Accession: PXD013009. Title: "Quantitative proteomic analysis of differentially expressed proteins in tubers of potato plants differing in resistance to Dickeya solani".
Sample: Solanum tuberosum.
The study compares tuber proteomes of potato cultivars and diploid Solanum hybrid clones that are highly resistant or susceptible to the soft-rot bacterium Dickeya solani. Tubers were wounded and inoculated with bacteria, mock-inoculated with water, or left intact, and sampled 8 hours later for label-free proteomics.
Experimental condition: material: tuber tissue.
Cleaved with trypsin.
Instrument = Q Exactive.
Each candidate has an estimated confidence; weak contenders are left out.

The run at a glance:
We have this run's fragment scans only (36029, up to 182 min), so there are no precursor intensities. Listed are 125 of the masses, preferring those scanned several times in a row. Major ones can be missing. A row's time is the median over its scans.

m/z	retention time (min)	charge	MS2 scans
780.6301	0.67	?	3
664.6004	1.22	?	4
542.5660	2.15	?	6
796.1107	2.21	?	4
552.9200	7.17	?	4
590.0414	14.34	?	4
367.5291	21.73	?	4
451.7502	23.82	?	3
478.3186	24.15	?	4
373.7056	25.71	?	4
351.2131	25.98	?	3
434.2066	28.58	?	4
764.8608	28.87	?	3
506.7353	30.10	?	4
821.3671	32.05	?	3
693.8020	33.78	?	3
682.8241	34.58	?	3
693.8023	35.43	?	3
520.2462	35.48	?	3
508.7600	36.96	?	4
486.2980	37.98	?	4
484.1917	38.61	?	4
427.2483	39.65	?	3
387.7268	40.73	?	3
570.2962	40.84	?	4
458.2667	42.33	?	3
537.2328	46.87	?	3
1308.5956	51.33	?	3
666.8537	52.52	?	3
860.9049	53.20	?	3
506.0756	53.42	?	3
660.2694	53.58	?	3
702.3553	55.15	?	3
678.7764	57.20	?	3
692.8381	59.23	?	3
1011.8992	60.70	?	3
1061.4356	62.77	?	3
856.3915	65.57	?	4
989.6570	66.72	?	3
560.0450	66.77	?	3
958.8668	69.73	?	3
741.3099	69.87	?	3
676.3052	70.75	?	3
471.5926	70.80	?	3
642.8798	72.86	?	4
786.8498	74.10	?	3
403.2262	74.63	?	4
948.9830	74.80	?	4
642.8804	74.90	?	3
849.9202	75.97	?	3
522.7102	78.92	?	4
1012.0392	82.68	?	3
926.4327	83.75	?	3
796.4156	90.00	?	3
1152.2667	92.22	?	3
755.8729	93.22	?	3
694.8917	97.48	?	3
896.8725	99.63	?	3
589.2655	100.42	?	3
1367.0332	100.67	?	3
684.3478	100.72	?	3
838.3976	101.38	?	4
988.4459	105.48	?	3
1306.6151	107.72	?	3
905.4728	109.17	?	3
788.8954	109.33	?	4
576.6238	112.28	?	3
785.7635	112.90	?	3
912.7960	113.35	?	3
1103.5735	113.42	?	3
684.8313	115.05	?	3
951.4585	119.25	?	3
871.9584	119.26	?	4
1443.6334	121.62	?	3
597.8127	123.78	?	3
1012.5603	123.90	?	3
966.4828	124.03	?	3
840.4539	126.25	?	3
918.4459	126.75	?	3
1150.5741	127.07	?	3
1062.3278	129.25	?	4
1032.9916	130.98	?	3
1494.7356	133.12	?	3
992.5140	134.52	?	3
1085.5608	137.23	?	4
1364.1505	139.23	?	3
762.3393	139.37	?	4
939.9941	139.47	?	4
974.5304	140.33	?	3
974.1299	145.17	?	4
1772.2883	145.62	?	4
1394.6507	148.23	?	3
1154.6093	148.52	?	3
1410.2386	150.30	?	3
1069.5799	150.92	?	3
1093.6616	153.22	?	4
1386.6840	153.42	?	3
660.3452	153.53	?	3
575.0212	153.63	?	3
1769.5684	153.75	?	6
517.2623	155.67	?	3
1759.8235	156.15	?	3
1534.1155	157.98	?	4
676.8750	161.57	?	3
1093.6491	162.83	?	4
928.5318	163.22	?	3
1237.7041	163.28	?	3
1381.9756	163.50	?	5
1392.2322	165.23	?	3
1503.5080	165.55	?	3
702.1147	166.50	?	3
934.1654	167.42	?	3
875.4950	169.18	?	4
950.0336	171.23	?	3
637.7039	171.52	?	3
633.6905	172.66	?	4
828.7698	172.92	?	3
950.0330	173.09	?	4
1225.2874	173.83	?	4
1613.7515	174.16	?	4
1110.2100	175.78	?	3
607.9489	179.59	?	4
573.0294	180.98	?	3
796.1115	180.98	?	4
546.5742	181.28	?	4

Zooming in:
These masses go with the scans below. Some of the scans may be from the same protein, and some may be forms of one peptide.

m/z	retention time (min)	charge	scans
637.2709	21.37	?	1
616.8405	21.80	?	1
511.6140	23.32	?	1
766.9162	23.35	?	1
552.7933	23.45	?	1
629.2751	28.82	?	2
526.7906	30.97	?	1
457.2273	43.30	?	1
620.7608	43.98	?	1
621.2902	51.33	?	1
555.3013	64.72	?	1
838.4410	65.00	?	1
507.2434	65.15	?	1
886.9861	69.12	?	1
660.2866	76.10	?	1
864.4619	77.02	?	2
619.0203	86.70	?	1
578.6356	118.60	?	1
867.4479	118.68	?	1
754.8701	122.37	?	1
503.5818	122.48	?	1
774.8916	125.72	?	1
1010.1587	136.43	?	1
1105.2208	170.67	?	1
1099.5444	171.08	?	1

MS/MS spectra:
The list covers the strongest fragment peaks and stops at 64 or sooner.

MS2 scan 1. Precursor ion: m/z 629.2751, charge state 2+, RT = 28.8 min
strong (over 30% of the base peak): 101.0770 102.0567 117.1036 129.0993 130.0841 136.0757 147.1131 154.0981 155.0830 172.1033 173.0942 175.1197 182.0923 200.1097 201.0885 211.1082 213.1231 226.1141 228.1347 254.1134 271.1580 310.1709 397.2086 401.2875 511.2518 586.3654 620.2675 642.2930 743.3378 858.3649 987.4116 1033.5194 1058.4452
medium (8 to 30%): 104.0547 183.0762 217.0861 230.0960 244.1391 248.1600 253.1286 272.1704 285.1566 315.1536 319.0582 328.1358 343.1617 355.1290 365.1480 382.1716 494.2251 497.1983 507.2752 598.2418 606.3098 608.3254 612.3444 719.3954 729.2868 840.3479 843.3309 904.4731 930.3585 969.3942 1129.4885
Marked peaks: 102.06 -> imm(E) | 104.05 -> imm(M) | 130.08 -> y1-NH3+ | 136.08 -> imm(Y) | 147.11 -> y1+ | 173.09 -> internal AE-CO | 182.09 -> b2-H2O+ | 183.08 -> b2-NH3+ | 201.09 -> internal AE | 253.13 -> b3-H2O+ | 254.11 -> b3-NH3+ | 365.15 -> internal NSY | 382.17 -> b4-H2O+ | 397.21 -> y3+ | 494.23 -> y4-NH3+ | 497.20 -> b5-H2O+ | 511.25 -> y4+ | 598.24 -> b6-H2O+ | 620.27 -> precursor-H2O++ | 642.29 -> y5+ | 729.29 -> b7-H2O+ | 743.34 -> y6+ | 840.35 -> y7-H2O+ | 843.33 -> b8-H2O+ | 858.36 -> y7+ | 930.36 -> b9-H2O+ | 969.39 -> y8-H2O+ | 987.41 -> y8+ | 1058.45 -> y9+ | 1129.49 -> y10+
Proposed peptide: QAAEDTMNSYK
Certainty: 99%
Protein: 14-3-3 protein (LOC102586856, M1AZD2)

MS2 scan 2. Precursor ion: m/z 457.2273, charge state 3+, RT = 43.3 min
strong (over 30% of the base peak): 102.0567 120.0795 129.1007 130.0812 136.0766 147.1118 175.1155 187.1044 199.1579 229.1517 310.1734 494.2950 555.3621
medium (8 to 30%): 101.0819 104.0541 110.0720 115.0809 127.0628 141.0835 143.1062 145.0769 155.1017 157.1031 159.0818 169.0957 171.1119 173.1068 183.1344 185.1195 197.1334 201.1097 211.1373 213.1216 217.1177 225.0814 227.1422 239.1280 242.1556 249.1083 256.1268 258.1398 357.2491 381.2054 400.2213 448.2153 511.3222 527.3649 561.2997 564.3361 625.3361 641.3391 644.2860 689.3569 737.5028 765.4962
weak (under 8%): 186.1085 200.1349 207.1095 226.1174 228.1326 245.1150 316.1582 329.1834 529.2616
Marked peaks: 104.05 -> imm(M) | 129.10 -> y1-H2O+ | 136.08 -> imm(Y) | 147.11 -> y1+ | 256.13 -> b5-H2O++ | 258.14 -> b2+ | 310.17 -> y2+ | 329.18 -> b3+ | 400.22 -> b4+ | 494.30 -> y4+ | 529.26 -> b5+ | 625.34 -> y5+ | 644.29 -> b6+
Proposed peptide: KEAAEDTMLAYK
Certainty: 99%
Protein: a variant or close relative of 14-3-3 protein (LOC102586856, M1AZD2)

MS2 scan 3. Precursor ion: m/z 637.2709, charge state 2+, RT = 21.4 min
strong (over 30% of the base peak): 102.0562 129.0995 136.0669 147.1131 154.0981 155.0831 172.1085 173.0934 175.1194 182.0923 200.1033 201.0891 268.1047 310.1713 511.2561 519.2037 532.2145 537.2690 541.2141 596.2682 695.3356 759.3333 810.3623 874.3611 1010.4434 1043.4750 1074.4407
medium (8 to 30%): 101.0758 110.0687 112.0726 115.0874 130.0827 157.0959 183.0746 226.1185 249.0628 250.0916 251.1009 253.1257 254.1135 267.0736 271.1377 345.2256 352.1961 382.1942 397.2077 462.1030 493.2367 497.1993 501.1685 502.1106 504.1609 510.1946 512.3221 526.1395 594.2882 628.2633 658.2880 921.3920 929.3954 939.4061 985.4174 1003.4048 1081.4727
Relative to scan 1, this peptide measures about 15.99 Da heavier. Recurring here: scan 1's y1+, y3+ and y4+. Shifted by that mass: that scan's y5+ to 658.29, y6+ to 759.33, y7+ to 874.36, y8+ to 1003.40, y9+ to 1074.44.
Marked peaks: 102.06 -> imm(E) | 147.11 -> y1+ | 172.11 -> a2+ | 182.09 -> b2-H2O+ | 183.07 -> b2-NH3+ | 200.10 -> b2+ | 253.13 -> b3-H2O+ | 254.11 -> b3-NH3+ | 271.14 -> b3+ | 397.21 -> y3+ | 493.24 -> y4-H2O+ | 497.20 -> b5-H2O+ | 511.26 -> y4+ | 594.29 -> y5-CH4SO+ | 628.26 -> precursor-H2O++ | 658.29 -> y5+ | 695.34 -> y6-CH4SO+ | 759.33 -> y6+ | 810.36 -> y7-CH4SO+ | 874.36 -> y7+ | 939.41 -> y8-CH4SO+ | 1003.40 -> y8+ | 1010.44 -> y9-CH4SO+ | 1074.44 -> y9+ | 1081.47 -> y10-CH4SO+
Proposed peptide: QAAEDTM[+15.9949]NSYK
Certainty: 99%
Protein: 14-3-3 protein (LOC102586856, M1AZD2)

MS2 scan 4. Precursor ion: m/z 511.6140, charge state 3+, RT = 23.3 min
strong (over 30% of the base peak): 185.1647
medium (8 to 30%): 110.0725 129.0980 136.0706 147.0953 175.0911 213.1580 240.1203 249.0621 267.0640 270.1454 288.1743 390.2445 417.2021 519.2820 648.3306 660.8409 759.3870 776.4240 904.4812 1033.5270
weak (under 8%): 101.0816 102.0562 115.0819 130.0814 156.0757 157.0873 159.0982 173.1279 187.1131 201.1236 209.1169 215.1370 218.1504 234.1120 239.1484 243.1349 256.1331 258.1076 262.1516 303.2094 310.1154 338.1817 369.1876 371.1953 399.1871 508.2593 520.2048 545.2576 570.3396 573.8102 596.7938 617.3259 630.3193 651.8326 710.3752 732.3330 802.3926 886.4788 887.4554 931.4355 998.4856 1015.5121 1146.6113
Marked peaks: 102.06 -> imm(E) | 173.13 -> internal SI-CO | 185.16 -> a2+ | 187.11 -> y3-NH3++ | 201.12 -> internal SI | 213.16 -> b2+ | 215.14 -> internal IE-CO | 243.13 -> internal IE | 258.11 -> internal EQ | 303.21 -> y2+ | 371.20 -> internal IEQ | 390.24 -> y3+ | 508.26 -> y8-H2O++ | 519.28 -> y4+ | 573.81 -> y9++ | 617.33 -> y10++ | 630.32 -> y5-H2O+ | 648.33 -> y5+ | 651.83 -> y11-H2O++ | 660.84 -> y11++ | 710.38 -> y12++ | 776.42 -> y6+ | 886.48 -> y7-H2O+ | 887.46 -> y7-NH3+ | 904.48 -> y7+ | 1015.51 -> y8-H2O+ | 1033.53 -> y8+ | 1146.61 -> y9+
Proposed peptide: IVSSIEQKEESRK
Certainty: 99%
Protein: 14-3-3 protein (LOC102586856, M1AZD2)

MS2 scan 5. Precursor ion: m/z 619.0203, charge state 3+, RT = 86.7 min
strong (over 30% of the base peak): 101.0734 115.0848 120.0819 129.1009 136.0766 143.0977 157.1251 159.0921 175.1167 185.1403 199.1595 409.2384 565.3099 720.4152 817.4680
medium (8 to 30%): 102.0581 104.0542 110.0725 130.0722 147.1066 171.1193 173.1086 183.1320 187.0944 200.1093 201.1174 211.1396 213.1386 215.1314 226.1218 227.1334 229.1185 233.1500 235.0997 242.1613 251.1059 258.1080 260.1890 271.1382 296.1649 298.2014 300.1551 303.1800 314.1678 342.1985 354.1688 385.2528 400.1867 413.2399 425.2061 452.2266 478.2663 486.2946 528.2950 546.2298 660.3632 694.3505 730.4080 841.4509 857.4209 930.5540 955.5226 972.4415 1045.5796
Marked peaks: 110.07 -> imm(H) | 115.08 -> a2+ | 175.12 -> y1+ | 271.14 -> b3+ | 303.18 -> y5-H2O++ | 385.25 -> y3+ | 400.19 -> b4+ | 409.24 -> y7++ | 413.24 -> internal ALID | 720.42 -> y6+ | 817.47 -> y7+ | 930.55 -> y8+ | 1045.58 -> y9+
Proposed peptide: AAQEIALIDLPPTHPIR
Certainty: 99%
Protein: 14-3-3 protein (LOC102586856, M1AZD2)

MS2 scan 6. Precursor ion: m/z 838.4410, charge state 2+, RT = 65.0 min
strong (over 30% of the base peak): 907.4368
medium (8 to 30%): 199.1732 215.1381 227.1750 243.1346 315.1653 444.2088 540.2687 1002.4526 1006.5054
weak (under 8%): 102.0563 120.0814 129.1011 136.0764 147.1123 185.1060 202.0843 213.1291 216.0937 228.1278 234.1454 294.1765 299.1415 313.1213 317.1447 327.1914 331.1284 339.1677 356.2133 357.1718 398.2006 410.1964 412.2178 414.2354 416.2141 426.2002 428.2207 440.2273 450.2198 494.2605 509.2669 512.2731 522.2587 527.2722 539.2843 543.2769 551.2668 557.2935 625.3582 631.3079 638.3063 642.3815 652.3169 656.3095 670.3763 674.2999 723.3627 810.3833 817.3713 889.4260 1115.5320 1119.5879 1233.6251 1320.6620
Marked peaks: 102.06 -> imm(E) | 129.10 -> y1-H2O+ | 147.11 -> y1+ | 215.14 -> internal LE-CO | 227.18 -> b2+ | 234.15 -> y2+ | 243.13 -> internal LE | 315.17 -> internal SNL | 414.24 -> internal SNLV | 444.21 -> internal LESN | 450.22 -> y4+ | 539.28 -> b5-H2O+ | 540.27 -> b5-NH3+ | 551.27 -> y5+ | 557.29 -> b5+ | 642.38 -> a6+ | 652.32 -> y6+ | 670.38 -> b6+ | 810.38 -> y8+ | 889.43 -> y9-H2O+ | 907.44 -> y9+ | 1006.51 -> y10+ | 1119.59 -> y11+ | 1233.63 -> y12+ | 1320.66 -> y13+
Proposed peptide: LLESNLVPSATTSESK
Certainty: 99%
Protein: 14-3-3 protein (LOC102586856, M1AZD2)

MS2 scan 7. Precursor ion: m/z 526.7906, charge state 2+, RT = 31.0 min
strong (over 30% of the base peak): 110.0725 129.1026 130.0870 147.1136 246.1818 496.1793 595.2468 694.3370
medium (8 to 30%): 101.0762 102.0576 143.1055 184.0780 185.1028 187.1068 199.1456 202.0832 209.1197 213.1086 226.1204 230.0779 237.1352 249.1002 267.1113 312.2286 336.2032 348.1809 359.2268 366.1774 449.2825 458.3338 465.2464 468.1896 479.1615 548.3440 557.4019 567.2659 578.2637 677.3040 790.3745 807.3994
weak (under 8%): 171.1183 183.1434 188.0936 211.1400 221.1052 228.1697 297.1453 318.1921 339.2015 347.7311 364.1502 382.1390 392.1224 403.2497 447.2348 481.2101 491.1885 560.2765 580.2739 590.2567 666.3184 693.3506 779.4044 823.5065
Marked peaks: 110.07 -> imm(H) | 129.10 -> y1-H2O+ | 130.09 -> y1-NH3+ | 147.11 -> y1+ | 199.15 -> internal VV | 202.08 -> a2+ | 228.17 -> y2-H2O+ | 230.08 -> b2+ | 237.14 -> internal HV | 246.18 -> y2+ | 249.10 -> internal EH-H2O | 267.11 -> internal EH | 312.23 -> internal VVL | 336.20 -> internal HVV | 347.73 -> y6++ | 366.18 -> internal EHV | 382.14 -> internal DEH | 403.25 -> y7-H2O++ | 458.33 -> y4+ | 465.25 -> internal EHVV | 496.18 -> b4+ | 557.40 -> y5+ | 595.25 -> b5+ | 779.40 -> a7+ | 790.37 -> b7-NH3+ | 807.40 -> b7+ | 823.51 -> y7+
Proposed peptide: NDEHVVLVK
Certainty: 99%
Protein: a variant or close relative of 14-3-3 protein (LOC102586856, M1AZD2)

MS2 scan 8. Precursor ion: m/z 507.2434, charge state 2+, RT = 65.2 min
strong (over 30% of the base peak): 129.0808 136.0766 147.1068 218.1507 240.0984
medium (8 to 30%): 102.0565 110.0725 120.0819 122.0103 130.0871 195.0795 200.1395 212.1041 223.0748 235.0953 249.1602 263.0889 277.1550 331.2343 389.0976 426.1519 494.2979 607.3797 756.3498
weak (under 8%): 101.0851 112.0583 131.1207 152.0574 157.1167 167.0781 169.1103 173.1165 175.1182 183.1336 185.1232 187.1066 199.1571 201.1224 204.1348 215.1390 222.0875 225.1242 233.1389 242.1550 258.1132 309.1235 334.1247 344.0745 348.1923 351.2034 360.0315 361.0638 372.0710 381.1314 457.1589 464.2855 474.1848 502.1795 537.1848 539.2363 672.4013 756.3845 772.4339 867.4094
Marked peaks: 102.06 -> a1+ | 130.09 -> y1-NH3+ | 136.08 -> imm(Y) | 200.14 -> y2-H2O+ | 201.12 -> y2-NH3+ | 218.15 -> y2+ | 240.10 -> b2-H2O+ | 258.11 -> b2+ | 331.23 -> y3+ | 348.19 -> internal YLA | 389.10 -> b3-H2O+ | 426.15 -> internal C[+45.9877]LY | 494.30 -> y4+ | 502.18 -> b4-H2O+ | 539.24 -> internal C[+45.9877]LYL | 607.38 -> y5+ | 756.38 -> y6+ | 867.41 -> y7-NH3+
Proposed peptide: EQC[+45.9877]LYLAK
Certainty: 99%
Protein: 14-3-3 protein (LOC102586856, M1AZD2)

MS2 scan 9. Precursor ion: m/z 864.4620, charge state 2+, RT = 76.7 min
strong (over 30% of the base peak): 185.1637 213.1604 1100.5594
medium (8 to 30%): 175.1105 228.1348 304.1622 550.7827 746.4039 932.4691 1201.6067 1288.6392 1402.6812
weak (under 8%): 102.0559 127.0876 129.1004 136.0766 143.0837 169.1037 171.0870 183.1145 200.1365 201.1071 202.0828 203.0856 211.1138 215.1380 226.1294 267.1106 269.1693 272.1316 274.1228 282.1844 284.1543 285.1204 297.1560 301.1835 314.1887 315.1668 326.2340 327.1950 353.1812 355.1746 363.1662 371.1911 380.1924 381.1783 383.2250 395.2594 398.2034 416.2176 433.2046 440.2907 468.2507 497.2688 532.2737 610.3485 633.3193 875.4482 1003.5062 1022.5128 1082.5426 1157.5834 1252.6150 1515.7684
Marked peaks: 102.06 -> imm(E) | 185.16 -> a2+ | 202.08 -> internal NS | 213.16 -> b2+ | 215.14 -> internal LT | 228.13 -> internal LN | 297.16 -> internal LNS-H2O | 304.16 -> y2+ | 315.17 -> internal LNS | 371.19 -> internal AGEL | 416.22 -> internal LNST | 433.20 -> y3+ | 440.29 -> b4+ | 532.27 -> y4+ | 550.78 -> y10++ | 633.32 -> y5+ | 746.40 -> y6+ | 875.45 -> y7+ | 932.47 -> y8+ | 1003.51 -> y9+ | 1082.54 -> y10-H2O+ | 1100.56 -> y10+ | 1201.61 -> y11+ | 1288.64 -> y12+ | 1402.68 -> y13+ | 1515.77 -> y14+
Proposed peptide: LVLNSTPAGELTVEER
Certainty: 99%
Protein: 14-3-3 protein (LOC102586856, M1AZD2)

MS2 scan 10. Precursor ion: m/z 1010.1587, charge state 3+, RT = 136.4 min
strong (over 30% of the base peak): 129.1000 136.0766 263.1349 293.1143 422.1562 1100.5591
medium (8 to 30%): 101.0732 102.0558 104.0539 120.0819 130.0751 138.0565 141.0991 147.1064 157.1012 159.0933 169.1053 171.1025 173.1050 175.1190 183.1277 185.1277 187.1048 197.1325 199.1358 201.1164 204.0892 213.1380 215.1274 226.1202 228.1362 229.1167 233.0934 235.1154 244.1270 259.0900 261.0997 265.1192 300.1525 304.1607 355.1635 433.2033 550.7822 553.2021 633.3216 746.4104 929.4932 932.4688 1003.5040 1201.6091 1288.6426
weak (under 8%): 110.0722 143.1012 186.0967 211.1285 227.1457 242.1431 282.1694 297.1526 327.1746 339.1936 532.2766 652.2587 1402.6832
Relative to scan 9, this peptide measures about 1300.54 Da heavier. Shared peaks include scan 9's y6+, y8+, y9+, y10+, y10++, y11+, y12+ and y13+.
Marked peaks: 102.06 -> imm(E) | 104.05 -> imm(M) | 120.08 -> imm(F) | 136.08 -> imm(Y) | 175.12 -> y1+ | 226.12 -> internal PAG | 228.14 -> internal VQ | 229.12 -> internal VE | 244.13 -> internal DK | 265.12 -> a2+ | 293.11 -> b2+ | 304.16 -> y2+ | 355.16 -> internal PAGE | 422.16 -> b3+ | 433.20 -> y3+ | 532.28 -> y4+ | 550.78 -> y10++ | 553.20 -> b4+ | 633.32 -> y5+ | 652.26 -> b5+ | 746.41 -> y6+ | 932.47 -> y8+ | 1003.50 -> y9+ | 1100.56 -> y10+ | 1201.61 -> y11+ | 1288.64 -> y12+ | 1402.68 -> y13+
Proposed peptide: YEEMVQFMDKLVLNSTPAGELTVEER
Certainty: 99%
Protein: 14-3-3 protein (LOC102586856, M1AZD2)

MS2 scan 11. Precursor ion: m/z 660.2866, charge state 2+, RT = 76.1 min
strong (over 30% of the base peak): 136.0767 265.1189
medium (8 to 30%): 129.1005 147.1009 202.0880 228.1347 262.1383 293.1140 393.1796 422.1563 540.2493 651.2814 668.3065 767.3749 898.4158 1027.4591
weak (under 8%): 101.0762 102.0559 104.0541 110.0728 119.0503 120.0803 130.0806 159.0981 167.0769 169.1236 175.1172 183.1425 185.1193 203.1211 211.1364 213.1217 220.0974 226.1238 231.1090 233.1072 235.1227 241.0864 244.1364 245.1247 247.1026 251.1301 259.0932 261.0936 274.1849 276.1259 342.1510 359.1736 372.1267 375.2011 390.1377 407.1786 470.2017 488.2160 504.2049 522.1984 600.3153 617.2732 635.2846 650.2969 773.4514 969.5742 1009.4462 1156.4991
Marked peaks: 102.06 -> imm(E) | 104.05 -> imm(M) | 120.08 -> imm(F) | 129.10 -> y1-H2O+ | 136.08 -> imm(Y) | 228.13 -> internal VQ | 259.09 -> internal EE | 262.14 -> y2+ | 265.12 -> a2+ | 293.11 -> b2+ | 359.17 -> internal MVQ | 375.20 -> internal VQF | 393.18 -> y3+ | 422.16 -> b3+ | 488.22 -> internal EMVQ | 522.20 -> internal QFMD | 540.25 -> y4+ | 650.30 -> y5-H2O+ | 651.28 -> precursor-H2O++ | 668.31 -> y5+ | 767.37 -> y6+ | 898.42 -> y7+ | 1009.45 -> y8-H2O+ | 1027.46 -> y8+ | 1156.50 -> y9+
Proposed peptide: YEEMVQFMDK
Certainty: 99%
Protein: 14-3-3 protein (LOC102586856, M1AZD2)

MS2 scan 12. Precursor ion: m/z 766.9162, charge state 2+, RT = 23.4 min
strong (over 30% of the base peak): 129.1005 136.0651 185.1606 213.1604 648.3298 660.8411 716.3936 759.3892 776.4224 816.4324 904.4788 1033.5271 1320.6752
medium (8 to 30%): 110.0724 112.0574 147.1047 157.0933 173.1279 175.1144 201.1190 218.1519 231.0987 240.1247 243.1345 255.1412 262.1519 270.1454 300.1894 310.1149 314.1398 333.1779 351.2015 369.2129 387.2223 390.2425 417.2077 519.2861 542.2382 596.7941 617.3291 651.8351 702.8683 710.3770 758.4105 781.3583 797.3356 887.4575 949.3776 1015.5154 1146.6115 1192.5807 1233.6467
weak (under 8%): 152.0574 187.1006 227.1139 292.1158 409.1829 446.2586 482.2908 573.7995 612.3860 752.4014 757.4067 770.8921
Same neutral mass as scan 4, in a different charge state and at about the same time. Recurring here: scan 4's y6+, y7+, y8+, y9+, y9++, y10++, y11++ and y12++.
Marked peaks: 129.10 -> y1-H2O+ | 213.16 -> b2+ | 243.13 -> internal IE | 300.19 -> b3+ | 369.21 -> b4-H2O+ | 387.22 -> b4+ | 390.24 -> y3+ | 482.29 -> b5-H2O+ | 519.29 -> y4+ | 573.80 -> y9++ | 617.33 -> y10++ | 648.33 -> y5+ | 651.84 -> y11-H2O++ | 660.84 -> y11++ | 710.38 -> y12++ | 757.41 -> b7+ | 758.41 -> precursor-NH3++ | 759.39 -> y6-NH3+ | 776.42 -> y6+ | 887.46 -> y7-NH3+ | 904.48 -> y7+ | 1015.52 -> y8-H2O+ | 1033.53 -> y8+ | 1146.61 -> y9+ | 1233.65 -> y10+ | 1320.68 -> y11+
Proposed peptide: IVSSIEQKEESRK
Certainty: 99%
Protein: 14-3-3 protein (LOC102586856, M1AZD2)

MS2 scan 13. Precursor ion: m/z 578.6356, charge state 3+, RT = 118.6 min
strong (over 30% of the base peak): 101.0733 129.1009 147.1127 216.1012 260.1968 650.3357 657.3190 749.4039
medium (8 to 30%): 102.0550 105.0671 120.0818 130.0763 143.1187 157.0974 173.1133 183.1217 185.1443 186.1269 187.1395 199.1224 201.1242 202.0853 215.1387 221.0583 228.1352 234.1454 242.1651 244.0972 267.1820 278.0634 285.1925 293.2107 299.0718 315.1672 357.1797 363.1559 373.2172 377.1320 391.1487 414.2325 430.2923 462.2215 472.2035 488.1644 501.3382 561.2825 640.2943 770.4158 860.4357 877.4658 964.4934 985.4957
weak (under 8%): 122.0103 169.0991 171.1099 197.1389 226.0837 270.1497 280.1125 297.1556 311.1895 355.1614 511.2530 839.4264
Marked peaks: 102.06 -> imm(E) | 129.10 -> y1-H2O+ | 147.11 -> y1+ | 169.10 -> b2-NH3+ | 186.13 -> b2+ | 260.20 -> y2+ | 267.18 -> b3-H2O+ | 278.06 -> internal C[+45.9877]AG | 285.19 -> b3+ | 297.16 -> internal SQV-H2O | 315.17 -> internal SQV | 357.18 -> internal NEL | 377.13 -> internal QVC[+45.9877] | 391.15 -> internal C[+45.9877]AGI | 414.23 -> b4+ | 472.20 -> internal VENE | 501.34 -> y5+ | 511.25 -> b5-NH3+ | 640.29 -> b6-NH3+ | 650.34 -> y6+ | 657.32 -> b6+ | 749.40 -> y7+ | 839.43 -> b8-H2O+ | 860.44 -> y8-NH3+ | 877.47 -> y8+ | 964.49 -> y9+ | 985.50 -> b9+
Proposed peptide: GKVENELSQVC[+45.9877]AGILK
Certainty: 99%
Protein: 14-3-3 protein (LOC102586856, M1AZD2)

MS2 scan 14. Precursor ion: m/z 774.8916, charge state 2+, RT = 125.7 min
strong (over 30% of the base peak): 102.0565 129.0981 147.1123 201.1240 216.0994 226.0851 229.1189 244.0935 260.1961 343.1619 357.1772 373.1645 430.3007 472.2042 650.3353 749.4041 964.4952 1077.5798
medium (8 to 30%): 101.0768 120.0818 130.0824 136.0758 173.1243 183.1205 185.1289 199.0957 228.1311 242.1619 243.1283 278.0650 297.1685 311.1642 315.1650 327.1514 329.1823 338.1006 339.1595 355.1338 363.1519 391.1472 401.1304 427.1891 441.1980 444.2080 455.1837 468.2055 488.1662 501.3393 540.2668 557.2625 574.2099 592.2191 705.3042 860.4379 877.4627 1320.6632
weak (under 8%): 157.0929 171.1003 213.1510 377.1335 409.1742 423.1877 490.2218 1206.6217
Relative to scan 13, this peptide measures about 185.12 Da lighter. Recurring here: that scan's y1+, y2+, y5+, y6+, y7+, y8+ and y9+. Shifted by that mass: that scan's b4+ to 229.12 (b2+ here), b6+ to 472.20 (b4+ here).
Marked peaks: 102.06 -> imm(E) | 147.11 -> y1+ | 201.12 -> a2+ | 216.10 -> internal SQ | 229.12 -> b2+ | 244.09 -> internal EN | 260.20 -> y2+ | 278.07 -> internal C[+45.9877]AG | 315.17 -> a3+ | 329.18 -> internal LSQ | 343.16 -> b3+ | 357.18 -> internal NEL | 377.13 -> internal QVC[+45.9877] | 391.15 -> internal C[+45.9877]AGI | 430.30 -> y4+ | 444.21 -> a4+ | 472.20 -> b4+ | 501.34 -> y5+ | 650.34 -> y6+ | 749.40 -> y7+ | 860.44 -> y8-NH3+ | 877.46 -> y8+ | 964.50 -> y9+ | 1077.58 -> y10+ | 1206.62 -> y11+ | 1320.66 -> y12+
Proposed peptide: VENELSQVC[+45.9877]AGILK
Certainty: 99%
Protein: 14-3-3 protein (LOC102586856, M1AZD2)

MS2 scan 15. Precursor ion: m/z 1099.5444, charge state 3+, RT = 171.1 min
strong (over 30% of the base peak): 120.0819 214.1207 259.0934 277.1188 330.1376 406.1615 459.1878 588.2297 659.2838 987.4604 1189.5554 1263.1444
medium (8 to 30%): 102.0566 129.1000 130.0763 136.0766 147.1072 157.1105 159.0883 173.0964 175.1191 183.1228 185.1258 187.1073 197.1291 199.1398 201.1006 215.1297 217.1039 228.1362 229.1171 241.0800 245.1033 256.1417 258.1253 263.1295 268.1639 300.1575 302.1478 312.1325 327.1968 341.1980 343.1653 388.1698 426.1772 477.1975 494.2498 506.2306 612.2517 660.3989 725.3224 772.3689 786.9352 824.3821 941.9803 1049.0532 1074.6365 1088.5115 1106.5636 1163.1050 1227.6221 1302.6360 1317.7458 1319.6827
Marked peaks: 102.06 -> imm(E) | 120.08 -> imm(F) | 136.08 -> imm(Y) | 157.11 -> y1-H2O+ | 175.12 -> y1+ | 300.16 -> internal LGE | 302.15 -> a3+ | 312.13 -> b3-H2O+ | 406.16 -> internal FEE | 459.19 -> b4+ | 477.20 -> internal AFEE | 588.23 -> b5+ | 941.98 -> y16++ | 1049.05 -> y18++ | 1074.64 -> y9+ | 1106.56 -> y19++ | 1163.11 -> y20++ | 1227.62 -> y21++ | 1263.14 -> y22++ | 1317.75 -> y11+ | 1319.68 -> y23++
Proposed peptide: [-17.0265]-QAFEEAIAELDTLGEESYKDSTLIMQLLR
Certainty: 90%
Protein: 14-3-3 protein (LOC102586856, M1AZD2)

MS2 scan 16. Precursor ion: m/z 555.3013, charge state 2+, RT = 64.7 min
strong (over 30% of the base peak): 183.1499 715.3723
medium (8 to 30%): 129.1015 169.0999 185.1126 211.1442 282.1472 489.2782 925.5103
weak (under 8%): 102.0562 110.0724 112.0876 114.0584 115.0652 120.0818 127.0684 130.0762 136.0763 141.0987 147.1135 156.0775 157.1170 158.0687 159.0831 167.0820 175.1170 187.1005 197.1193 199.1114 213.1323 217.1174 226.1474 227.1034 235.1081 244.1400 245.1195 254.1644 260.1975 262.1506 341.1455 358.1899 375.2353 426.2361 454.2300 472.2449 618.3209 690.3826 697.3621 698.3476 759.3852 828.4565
Marked peaks: 102.06 -> imm(E) | 112.09 -> imm(R-NH3) | 167.08 -> b2-H2O+ | 175.12 -> y1+ | 183.15 -> internal PI-CO | 211.14 -> internal PI | 227.10 -> internal PE | 244.14 -> y2-H2O+ | 262.15 -> y2+ | 282.15 -> b3+ | 341.15 -> internal PEN | 358.19 -> y6++ | 375.24 -> y3+ | 454.23 -> internal IPEN | 489.28 -> y4+ | 618.32 -> y5+ | 697.36 -> y6-H2O+ | 698.35 -> y6-NH3+ | 715.37 -> y6+ | 828.46 -> y7+ | 925.51 -> y8+
Proposed peptide: [+42.0106]-AAPIPENLSR
Certainty: 99%
Protein: 14-3-3 protein (LOC102586856, M1AZD2)

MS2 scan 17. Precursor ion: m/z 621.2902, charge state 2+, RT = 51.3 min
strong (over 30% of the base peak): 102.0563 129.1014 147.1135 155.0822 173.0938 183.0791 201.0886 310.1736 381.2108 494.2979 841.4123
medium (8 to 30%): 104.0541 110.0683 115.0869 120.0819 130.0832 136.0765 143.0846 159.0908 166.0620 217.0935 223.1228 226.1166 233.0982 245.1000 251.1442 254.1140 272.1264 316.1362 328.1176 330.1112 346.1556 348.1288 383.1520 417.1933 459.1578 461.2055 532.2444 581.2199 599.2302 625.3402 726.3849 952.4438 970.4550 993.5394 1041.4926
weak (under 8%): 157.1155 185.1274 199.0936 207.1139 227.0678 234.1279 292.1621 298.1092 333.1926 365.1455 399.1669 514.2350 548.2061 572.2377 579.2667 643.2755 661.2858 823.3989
Relative to scan 2, this peptide measures about 128.09 Da lighter. Recurring here: scan 2's y1+, y2+, y4+ and y5+. Shifted by that mass: that scan's b3+ to 201.09 (b2+ here), b4+ to 272.13 (b3+ here).
Marked peaks: 102.06 -> a1+ | 104.05 -> imm(M) | 129.10 -> y1-H2O+ | 136.08 -> imm(Y) | 147.11 -> y1+ | 173.09 -> a2+ | 183.08 -> b2-H2O+ | 185.13 -> internal LA | 201.09 -> b2+ | 254.11 -> b3-H2O+ | 272.13 -> b3+ | 310.17 -> y2+ | 381.21 -> y3+ | 383.15 -> b4-H2O+ | 461.21 -> internal DTML | 494.30 -> y4+ | 599.23 -> b6-H2O+ | 625.34 -> y5+ | 726.38 -> y6+ | 823.40 -> y7-H2O+ | 841.41 -> y7+ | 952.44 -> y8-H2O+ | 970.46 -> y8+ | 1041.49 -> y9+
Proposed peptide: EAAEDTMLAYK
Certainty: 99%
Protein: a variant or close relative of 14-3-3 protein (LOC102586856, M1AZD2)

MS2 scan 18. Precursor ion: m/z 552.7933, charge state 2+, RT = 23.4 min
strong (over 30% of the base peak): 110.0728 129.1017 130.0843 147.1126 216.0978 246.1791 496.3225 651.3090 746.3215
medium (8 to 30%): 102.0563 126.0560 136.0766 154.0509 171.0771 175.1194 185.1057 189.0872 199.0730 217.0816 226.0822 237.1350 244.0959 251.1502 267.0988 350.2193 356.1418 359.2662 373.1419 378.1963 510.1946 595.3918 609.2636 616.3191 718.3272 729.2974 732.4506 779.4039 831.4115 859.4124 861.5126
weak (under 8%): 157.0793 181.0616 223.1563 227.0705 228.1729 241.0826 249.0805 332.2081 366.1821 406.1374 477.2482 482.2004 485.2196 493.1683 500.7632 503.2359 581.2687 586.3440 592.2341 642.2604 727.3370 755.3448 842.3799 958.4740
Marked peaks: 102.06 -> imm(E) | 110.07 -> imm(H) | 129.10 -> y1-H2O+ | 130.08 -> y1-NH3+ | 147.11 -> y1+ | 216.10 -> a2+ | 223.16 -> internal HL-CO | 226.08 -> b2-H2O+ | 228.17 -> y2-H2O+ | 237.14 -> internal HV | 244.10 -> b2+ | 246.18 -> y2+ | 251.15 -> internal HL | 350.22 -> internal VHL | 359.27 -> y3+ | 482.20 -> a4+ | 493.17 -> b4-NH3+ | 496.32 -> y4+ | 503.24 -> internal EHVH | 510.19 -> b4+ | 581.27 -> a5+ | 592.23 -> b5-NH3+ | 595.39 -> y5+ | 609.26 -> b5+ | 718.33 -> a6+ | 729.30 -> b6-NH3+ | 732.45 -> y6+ | 746.32 -> b6+ | 831.41 -> a7+ | 842.38 -> b7-NH3+ | 859.41 -> b7+ | 958.47 -> b8+
Proposed peptide: NEEHVHLVK
Certainty: 99%
Protein: 14-3-3 protein (LOC102586856, M1AZD2)

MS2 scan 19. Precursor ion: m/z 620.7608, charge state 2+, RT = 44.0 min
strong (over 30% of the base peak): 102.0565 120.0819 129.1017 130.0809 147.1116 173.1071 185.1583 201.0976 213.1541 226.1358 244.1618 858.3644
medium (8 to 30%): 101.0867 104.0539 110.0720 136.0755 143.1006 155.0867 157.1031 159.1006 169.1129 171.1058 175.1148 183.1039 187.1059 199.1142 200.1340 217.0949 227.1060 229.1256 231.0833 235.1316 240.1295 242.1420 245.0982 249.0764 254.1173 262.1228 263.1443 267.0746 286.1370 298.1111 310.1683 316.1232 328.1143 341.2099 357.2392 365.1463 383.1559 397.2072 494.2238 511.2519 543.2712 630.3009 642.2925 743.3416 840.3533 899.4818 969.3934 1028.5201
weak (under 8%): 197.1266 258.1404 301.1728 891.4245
Compared with scan 1, the neutral mass is about 17.03 Da lighter. The peaks in common include that scan's y1+, y3+, y4+, y5+, y6+ and y7+.
Marked peaks: 102.06 -> imm(E) | 104.05 -> imm(M) | 129.10 -> y1-H2O+ | 136.08 -> imm(Y) | 147.11 -> y1+ | 254.12 -> b3+ | 365.15 -> b4-H2O+ | 383.16 -> b4+ | 397.21 -> y3+ | 494.22 -> y4-NH3+ | 511.25 -> y4+ | 642.29 -> y5+ | 743.34 -> y6+ | 840.35 -> y7-H2O+ | 858.36 -> y7+ | 969.39 -> y8-H2O+
Proposed peptide: [-17.0265]-QAAEDTMNSYK
Certainty: 99%
Protein: 14-3-3 protein (LOC102586856, M1AZD2)
Another precursor seems to contribute: IVEGVLSHQMK (2+, m/z 620.84): 543.27 -> y4+ | 630.30 -> y5+ | 899.48 -> y8+ | 1028.52 -> y9+

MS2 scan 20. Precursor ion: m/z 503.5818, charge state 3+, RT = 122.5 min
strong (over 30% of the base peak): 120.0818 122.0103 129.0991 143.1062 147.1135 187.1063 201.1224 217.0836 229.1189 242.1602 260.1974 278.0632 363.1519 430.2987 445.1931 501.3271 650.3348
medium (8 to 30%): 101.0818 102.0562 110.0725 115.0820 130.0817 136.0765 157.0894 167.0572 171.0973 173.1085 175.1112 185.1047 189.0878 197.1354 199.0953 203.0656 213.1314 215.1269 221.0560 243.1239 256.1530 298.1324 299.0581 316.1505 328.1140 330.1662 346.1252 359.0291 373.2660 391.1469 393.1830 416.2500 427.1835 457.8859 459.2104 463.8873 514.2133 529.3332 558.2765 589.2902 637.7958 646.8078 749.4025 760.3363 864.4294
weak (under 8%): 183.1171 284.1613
Marked peaks: 102.06 -> imm(E) | 147.11 -> y1+ | 201.12 -> a2+ | 229.12 -> b2+ | 260.20 -> y2+ | 278.06 -> internal C[+45.9877]AG | 316.15 -> b3+ | 328.11 -> internal ESE-H2O | 330.17 -> internal SEL | 346.13 -> internal ESE | 391.15 -> internal C[+45.9877]AGI | 427.18 -> b4-H2O+ | 430.30 -> y4+ | 445.19 -> b4+ | 459.21 -> internal ESEL | 558.28 -> b5+ | 650.33 -> y6+ | 749.40 -> y7+ | 760.34 -> b7+ | 864.43 -> y8+
Proposed peptide: VESELSDVC[+45.9877]AGILK
Certainty: 99%
Protein: a variant or close relative of 14-3-3 protein (LOC102586856, M1AZD2)

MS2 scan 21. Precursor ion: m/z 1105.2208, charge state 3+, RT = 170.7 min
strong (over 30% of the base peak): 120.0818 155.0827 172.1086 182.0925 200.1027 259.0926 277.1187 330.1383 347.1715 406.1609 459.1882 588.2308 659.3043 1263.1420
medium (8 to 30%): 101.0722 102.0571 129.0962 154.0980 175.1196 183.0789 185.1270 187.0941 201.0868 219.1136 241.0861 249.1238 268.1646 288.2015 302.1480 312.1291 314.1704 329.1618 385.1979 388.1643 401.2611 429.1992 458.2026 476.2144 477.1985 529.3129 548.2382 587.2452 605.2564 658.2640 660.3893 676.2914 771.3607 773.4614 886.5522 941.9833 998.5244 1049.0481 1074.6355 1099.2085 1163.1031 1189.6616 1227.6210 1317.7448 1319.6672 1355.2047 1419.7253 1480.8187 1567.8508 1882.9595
Against scan 15, this peptide measures about 17.03 Da heavier. Recurring here: that scan's y1+, y9+, y11+, y16++, y18++, y20++, y21++ and y22++. Shifted by that mass: scan 15's b4+ to 476.21, b5+ to 605.26.
Marked peaks: 101.07 -> a1+ | 120.08 -> imm(F) | 172.11 -> a2+ | 175.12 -> y1+ | 182.09 -> b2-H2O+ | 183.08 -> b2-NH3+ | 185.13 -> internal AI | 200.10 -> b2+ | 201.09 -> internal EA | 219.11 -> internal AF | 249.12 -> internal FE-CO | 259.09 -> internal EE | 277.12 -> internal FE | 288.20 -> y2+ | 314.17 -> internal EAI | 329.16 -> b3-H2O+ | 347.17 -> b3+ | 406.16 -> internal FEE | 429.20 -> internal AELD | 458.20 -> b4-H2O+ | 459.19 -> b4-NH3+ | 476.21 -> b4+ | 477.20 -> internal AFEE | 529.31 -> y9-NH3++ | 587.25 -> b5-H2O+ | 588.23 -> b5-NH3+ | 605.26 -> b5+ | 660.39 -> y5+ | 676.29 -> b6+ | 771.36 -> b7-H2O+ | 886.55 -> y7+ | 941.98 -> y16++ | 998.52 -> y17++ | 1049.05 -> y18++ | 1074.64 -> y9+ | 1099.21 -> precursor-H2O+++ | 1163.10 -> y20++ | 1189.66 -> y10+ | 1227.62 -> y21++ | 1263.14 -> y22++ | 1317.74 -> y11+ | 1355.20 -> y24++ | 1419.73 -> y25++ | 1480.82 -> y12+ | 1567.85 -> y13+ | 1882.96 -> y16+
Proposed peptide: QAFEEAIAELDTLGEESYKDSTLIMQLLR
Certainty: 99%
Protein: 14-3-3 protein (LOC102586856, M1AZD2)

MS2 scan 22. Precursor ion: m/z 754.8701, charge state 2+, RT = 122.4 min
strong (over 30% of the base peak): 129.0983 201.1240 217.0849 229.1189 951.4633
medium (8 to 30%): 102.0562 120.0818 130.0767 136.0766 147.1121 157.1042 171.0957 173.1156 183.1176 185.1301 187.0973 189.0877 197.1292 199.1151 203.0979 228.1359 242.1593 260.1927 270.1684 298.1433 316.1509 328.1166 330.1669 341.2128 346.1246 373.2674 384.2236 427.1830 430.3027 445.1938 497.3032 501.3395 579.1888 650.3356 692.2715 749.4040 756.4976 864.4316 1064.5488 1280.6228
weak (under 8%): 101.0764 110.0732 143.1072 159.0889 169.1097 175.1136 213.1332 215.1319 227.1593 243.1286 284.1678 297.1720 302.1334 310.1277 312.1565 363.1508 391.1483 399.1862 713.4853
Same neutral mass as scan 20, at another charge and at about the same time. The peaks in common include scan 20's b2+, b3+, b4+, y1+, y4+, y6+, y7+ and y8+.
Marked peaks: 102.06 -> imm(E) | 147.11 -> y1+ | 201.12 -> a2+ | 229.12 -> b2+ | 298.14 -> b3-H2O+ | 302.13 -> internal SDV | 312.16 -> internal SEL-H2O | 316.15 -> b3+ | 328.12 -> internal ESE-H2O | 330.17 -> internal SEL | 346.12 -> internal ESE | 391.15 -> internal C[+45.9877]AGI | 427.18 -> b4-H2O+ | 430.30 -> y4+ | 445.19 -> b4+ | 501.34 -> y5+ | 650.34 -> y6+ | 749.40 -> y7+ | 864.43 -> y8+ | 951.46 -> y9+ | 1064.55 -> y10+ | 1280.62 -> y12+
Proposed peptide: VESELSDVC[+45.9877]AGILK
Certainty: 99%
Protein: a variant or close relative of 14-3-3 protein (LOC102586856, M1AZD2)

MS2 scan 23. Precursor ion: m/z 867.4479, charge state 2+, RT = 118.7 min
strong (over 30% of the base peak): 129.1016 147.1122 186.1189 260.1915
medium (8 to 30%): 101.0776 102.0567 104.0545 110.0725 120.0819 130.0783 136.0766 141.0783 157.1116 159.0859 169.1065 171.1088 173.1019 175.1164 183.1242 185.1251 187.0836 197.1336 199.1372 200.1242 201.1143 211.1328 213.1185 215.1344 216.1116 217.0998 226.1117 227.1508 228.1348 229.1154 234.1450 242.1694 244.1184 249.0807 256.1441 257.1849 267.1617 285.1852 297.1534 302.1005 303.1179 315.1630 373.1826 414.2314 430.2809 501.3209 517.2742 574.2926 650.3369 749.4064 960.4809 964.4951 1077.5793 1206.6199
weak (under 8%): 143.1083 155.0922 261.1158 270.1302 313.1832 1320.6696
The same neutral mass as scan 13, in a different charge state and at about the same time. Shared peaks include scan 13's b4+, y1+, y6+, y7+ and y9+.
Marked peaks: 129.10 -> y1-H2O+ | 147.11 -> y1+ | 414.23 -> b4+ | 650.34 -> y6+ | 749.41 -> y7+ | 964.50 -> y9+ | 1077.58 -> y10+ | 1206.62 -> y11+ | 1320.67 -> y12+
Proposed peptide: GKVENELSQVC[+45.9877]AGILK
Certainty: 90%
Protein: 14-3-3 protein (LOC102586856, M1AZD2)

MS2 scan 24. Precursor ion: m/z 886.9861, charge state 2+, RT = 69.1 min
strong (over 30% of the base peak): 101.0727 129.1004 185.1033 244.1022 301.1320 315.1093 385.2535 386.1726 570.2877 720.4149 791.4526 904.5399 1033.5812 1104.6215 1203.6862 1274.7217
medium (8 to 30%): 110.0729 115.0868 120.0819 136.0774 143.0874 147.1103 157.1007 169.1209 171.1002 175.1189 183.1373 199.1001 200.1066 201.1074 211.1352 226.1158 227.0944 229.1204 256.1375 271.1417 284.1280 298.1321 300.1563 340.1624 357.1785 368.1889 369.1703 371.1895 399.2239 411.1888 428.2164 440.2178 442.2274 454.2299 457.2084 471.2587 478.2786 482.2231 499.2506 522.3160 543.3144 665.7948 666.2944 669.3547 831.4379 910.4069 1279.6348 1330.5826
Marked peaks: 110.07 -> imm(H) | 115.09 -> a2+ | 175.12 -> y1+ | 229.12 -> internal DI | 271.14 -> b3+ | 300.16 -> internal DIA | 357.18 -> internal QDI | 371.19 -> internal AVAE | 385.25 -> y3+ | 386.17 -> b4+ | 399.22 -> internal DIAV | 428.22 -> internal AQDI | 471.26 -> a5+ | 482.22 -> b5-NH3+ | 499.25 -> b5+ | 522.32 -> y4+ | 570.29 -> b6+ | 669.35 -> b7+ | 720.41 -> y6+ | 791.45 -> y7+ | 904.54 -> y8+ | 1033.58 -> y9+ | 1104.62 -> y10+ | 1203.69 -> y11+ | 1274.72 -> y12+
Proposed peptide: AAQDIAVAELAPTHPIR
Certainty: 99%
Protein: a variant or close relative of 14-3-3 protein (LOC102586856, M1AZD2)

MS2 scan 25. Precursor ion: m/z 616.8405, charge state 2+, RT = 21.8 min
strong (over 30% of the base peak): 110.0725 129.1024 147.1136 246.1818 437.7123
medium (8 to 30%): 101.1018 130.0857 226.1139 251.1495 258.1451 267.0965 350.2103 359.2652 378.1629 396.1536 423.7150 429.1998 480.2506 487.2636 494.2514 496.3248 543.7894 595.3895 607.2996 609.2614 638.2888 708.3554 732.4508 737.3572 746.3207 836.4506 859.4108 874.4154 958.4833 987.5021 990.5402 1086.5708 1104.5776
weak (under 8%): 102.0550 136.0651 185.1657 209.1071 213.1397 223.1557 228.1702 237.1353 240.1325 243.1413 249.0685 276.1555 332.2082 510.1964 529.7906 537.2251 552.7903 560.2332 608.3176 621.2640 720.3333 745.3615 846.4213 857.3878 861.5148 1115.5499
Compared with scan 18, the neutral mass is about 128.09 Da heavier. Recurring here: that scan's y1+, y2+, y3+, y4+, y5+ and y6+. Shifted by that mass: scan 18's b4+ to 638.29 (b5+ here), b5+ to 737.36 (b6+ here), b6+ to 874.42 (b7+ here), b7+ to 987.50 (b8+ here), b8+ to 1086.57 (b9+ here).
Marked peaks: 102.06 -> imm(E) | 110.07 -> imm(H) | 129.10 -> y1-H2O+ | 130.09 -> y1-NH3+ | 147.11 -> y1+ | 223.16 -> internal HL-CO | 228.17 -> y2-H2O+ | 237.14 -> internal HV | 243.14 -> b2+ | 246.18 -> y2+ | 251.15 -> internal HL | 359.27 -> y3+ | 396.15 -> internal EEH | 429.20 -> b7-NH3++ | 437.71 -> b7++ | 487.26 -> y8-NH3++ | 494.25 -> b8++ | 496.32 -> y4+ | 510.20 -> internal NEEH | 543.79 -> b9++ | 552.79 -> y9++ | 595.39 -> y5+ | 621.26 -> b5-NH3+ | 638.29 -> b5+ | 720.33 -> b6-NH3+ | 732.45 -> y6+ | 737.36 -> b6+ | 846.42 -> a7+ | 857.39 -> b7-NH3+ | 874.42 -> b7+ | 987.50 -> b8+ | 990.54 -> y8+ | 1086.57 -> b9+ | 1104.58 -> y9+
Proposed peptide: KNEEHVHLVK
Certainty: 99%
Protein: 14-3-3 protein (LOC102586856, M1AZD2)

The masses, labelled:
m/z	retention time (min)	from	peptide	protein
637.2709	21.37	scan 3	QAAEDTM[+15.9949]NSYK	14-3-3 protein (M1AZD2)
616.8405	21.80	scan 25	KNEEHVHLVK	14-3-3 protein (M1AZD2)
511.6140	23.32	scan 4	IVSSIEQKEESRK	14-3-3 protein (M1AZD2)
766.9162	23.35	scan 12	IVSSIEQKEESRK	14-3-3 protein (M1AZD2)
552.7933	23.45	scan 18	NEEHVHLVK	14-3-3 protein (M1AZD2)
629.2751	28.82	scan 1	QAAEDTMNSYK	14-3-3 protein (M1AZD2)
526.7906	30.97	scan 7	NDEHVVLVK	a variant or close relative of 14-3-3 protein (M1AZD2)
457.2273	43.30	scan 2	KEAAEDTMLAYK	a variant or close relative of 14-3-3 protein (M1AZD2)
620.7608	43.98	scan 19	[-17.0265]-QAAEDTMNSYK	14-3-3 protein (M1AZD2)
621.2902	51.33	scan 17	EAAEDTMLAYK	a variant or close relative of 14-3-3 protein (M1AZD2)
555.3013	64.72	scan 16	[+42.0106]-AAPIPENLSR	14-3-3 protein (M1AZD2)
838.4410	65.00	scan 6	LLESNLVPSATTSESK	14-3-3 protein (M1AZD2)
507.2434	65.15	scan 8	EQC[+45.9877]LYLAK	14-3-3 protein (M1AZD2)
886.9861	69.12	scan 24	AAQDIAVAELAPTHPIR	a variant or close relative of 14-3-3 protein (M1AZD2)
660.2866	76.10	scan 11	YEEMVQFMDK	14-3-3 protein (M1AZD2)
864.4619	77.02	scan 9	LVLNSTPAGELTVEER	14-3-3 protein (M1AZD2)
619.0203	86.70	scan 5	AAQEIALIDLPPTHPIR	14-3-3 protein (M1AZD2)
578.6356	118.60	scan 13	GKVENELSQVC[+45.9877]AGILK	14-3-3 protein (M1AZD2)
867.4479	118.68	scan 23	GKVENELSQVC[+45.9877]AGILK	14-3-3 protein (M1AZD2)
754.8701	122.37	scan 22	VESELSDVC[+45.9877]AGILK	a variant or close relative of 14-3-3 protein (M1AZD2)
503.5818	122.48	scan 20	VESELSDVC[+45.9877]AGILK	a variant or close relative of 14-3-3 protein (M1AZD2)
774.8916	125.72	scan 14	VENELSQVC[+45.9877]AGILK	14-3-3 protein (M1AZD2)
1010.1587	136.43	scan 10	YEEMVQFMDKLVLNSTPAGELTVEER	14-3-3 protein (M1AZD2)
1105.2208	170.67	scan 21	QAFEEAIAELDTLGEESYKDSTLIMQLLR	14-3-3 protein (M1AZD2)
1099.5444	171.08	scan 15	[-17.0265]-QAFEEAIAELDTLGEESYKDSTLIMQLLR	14-3-3 protein (M1AZD2)

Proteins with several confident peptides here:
- Scans 1, 2, 3, 4, 5, 6, 7, 8, 9, 10, 11, 12, 13, 14, 15, 16, 17, 18, 19, 20, 21, 22, 23, 24 and 25: 19 peptides of 14-3-3 protein (LOC102586856, M1AZD2) or of its close relatives.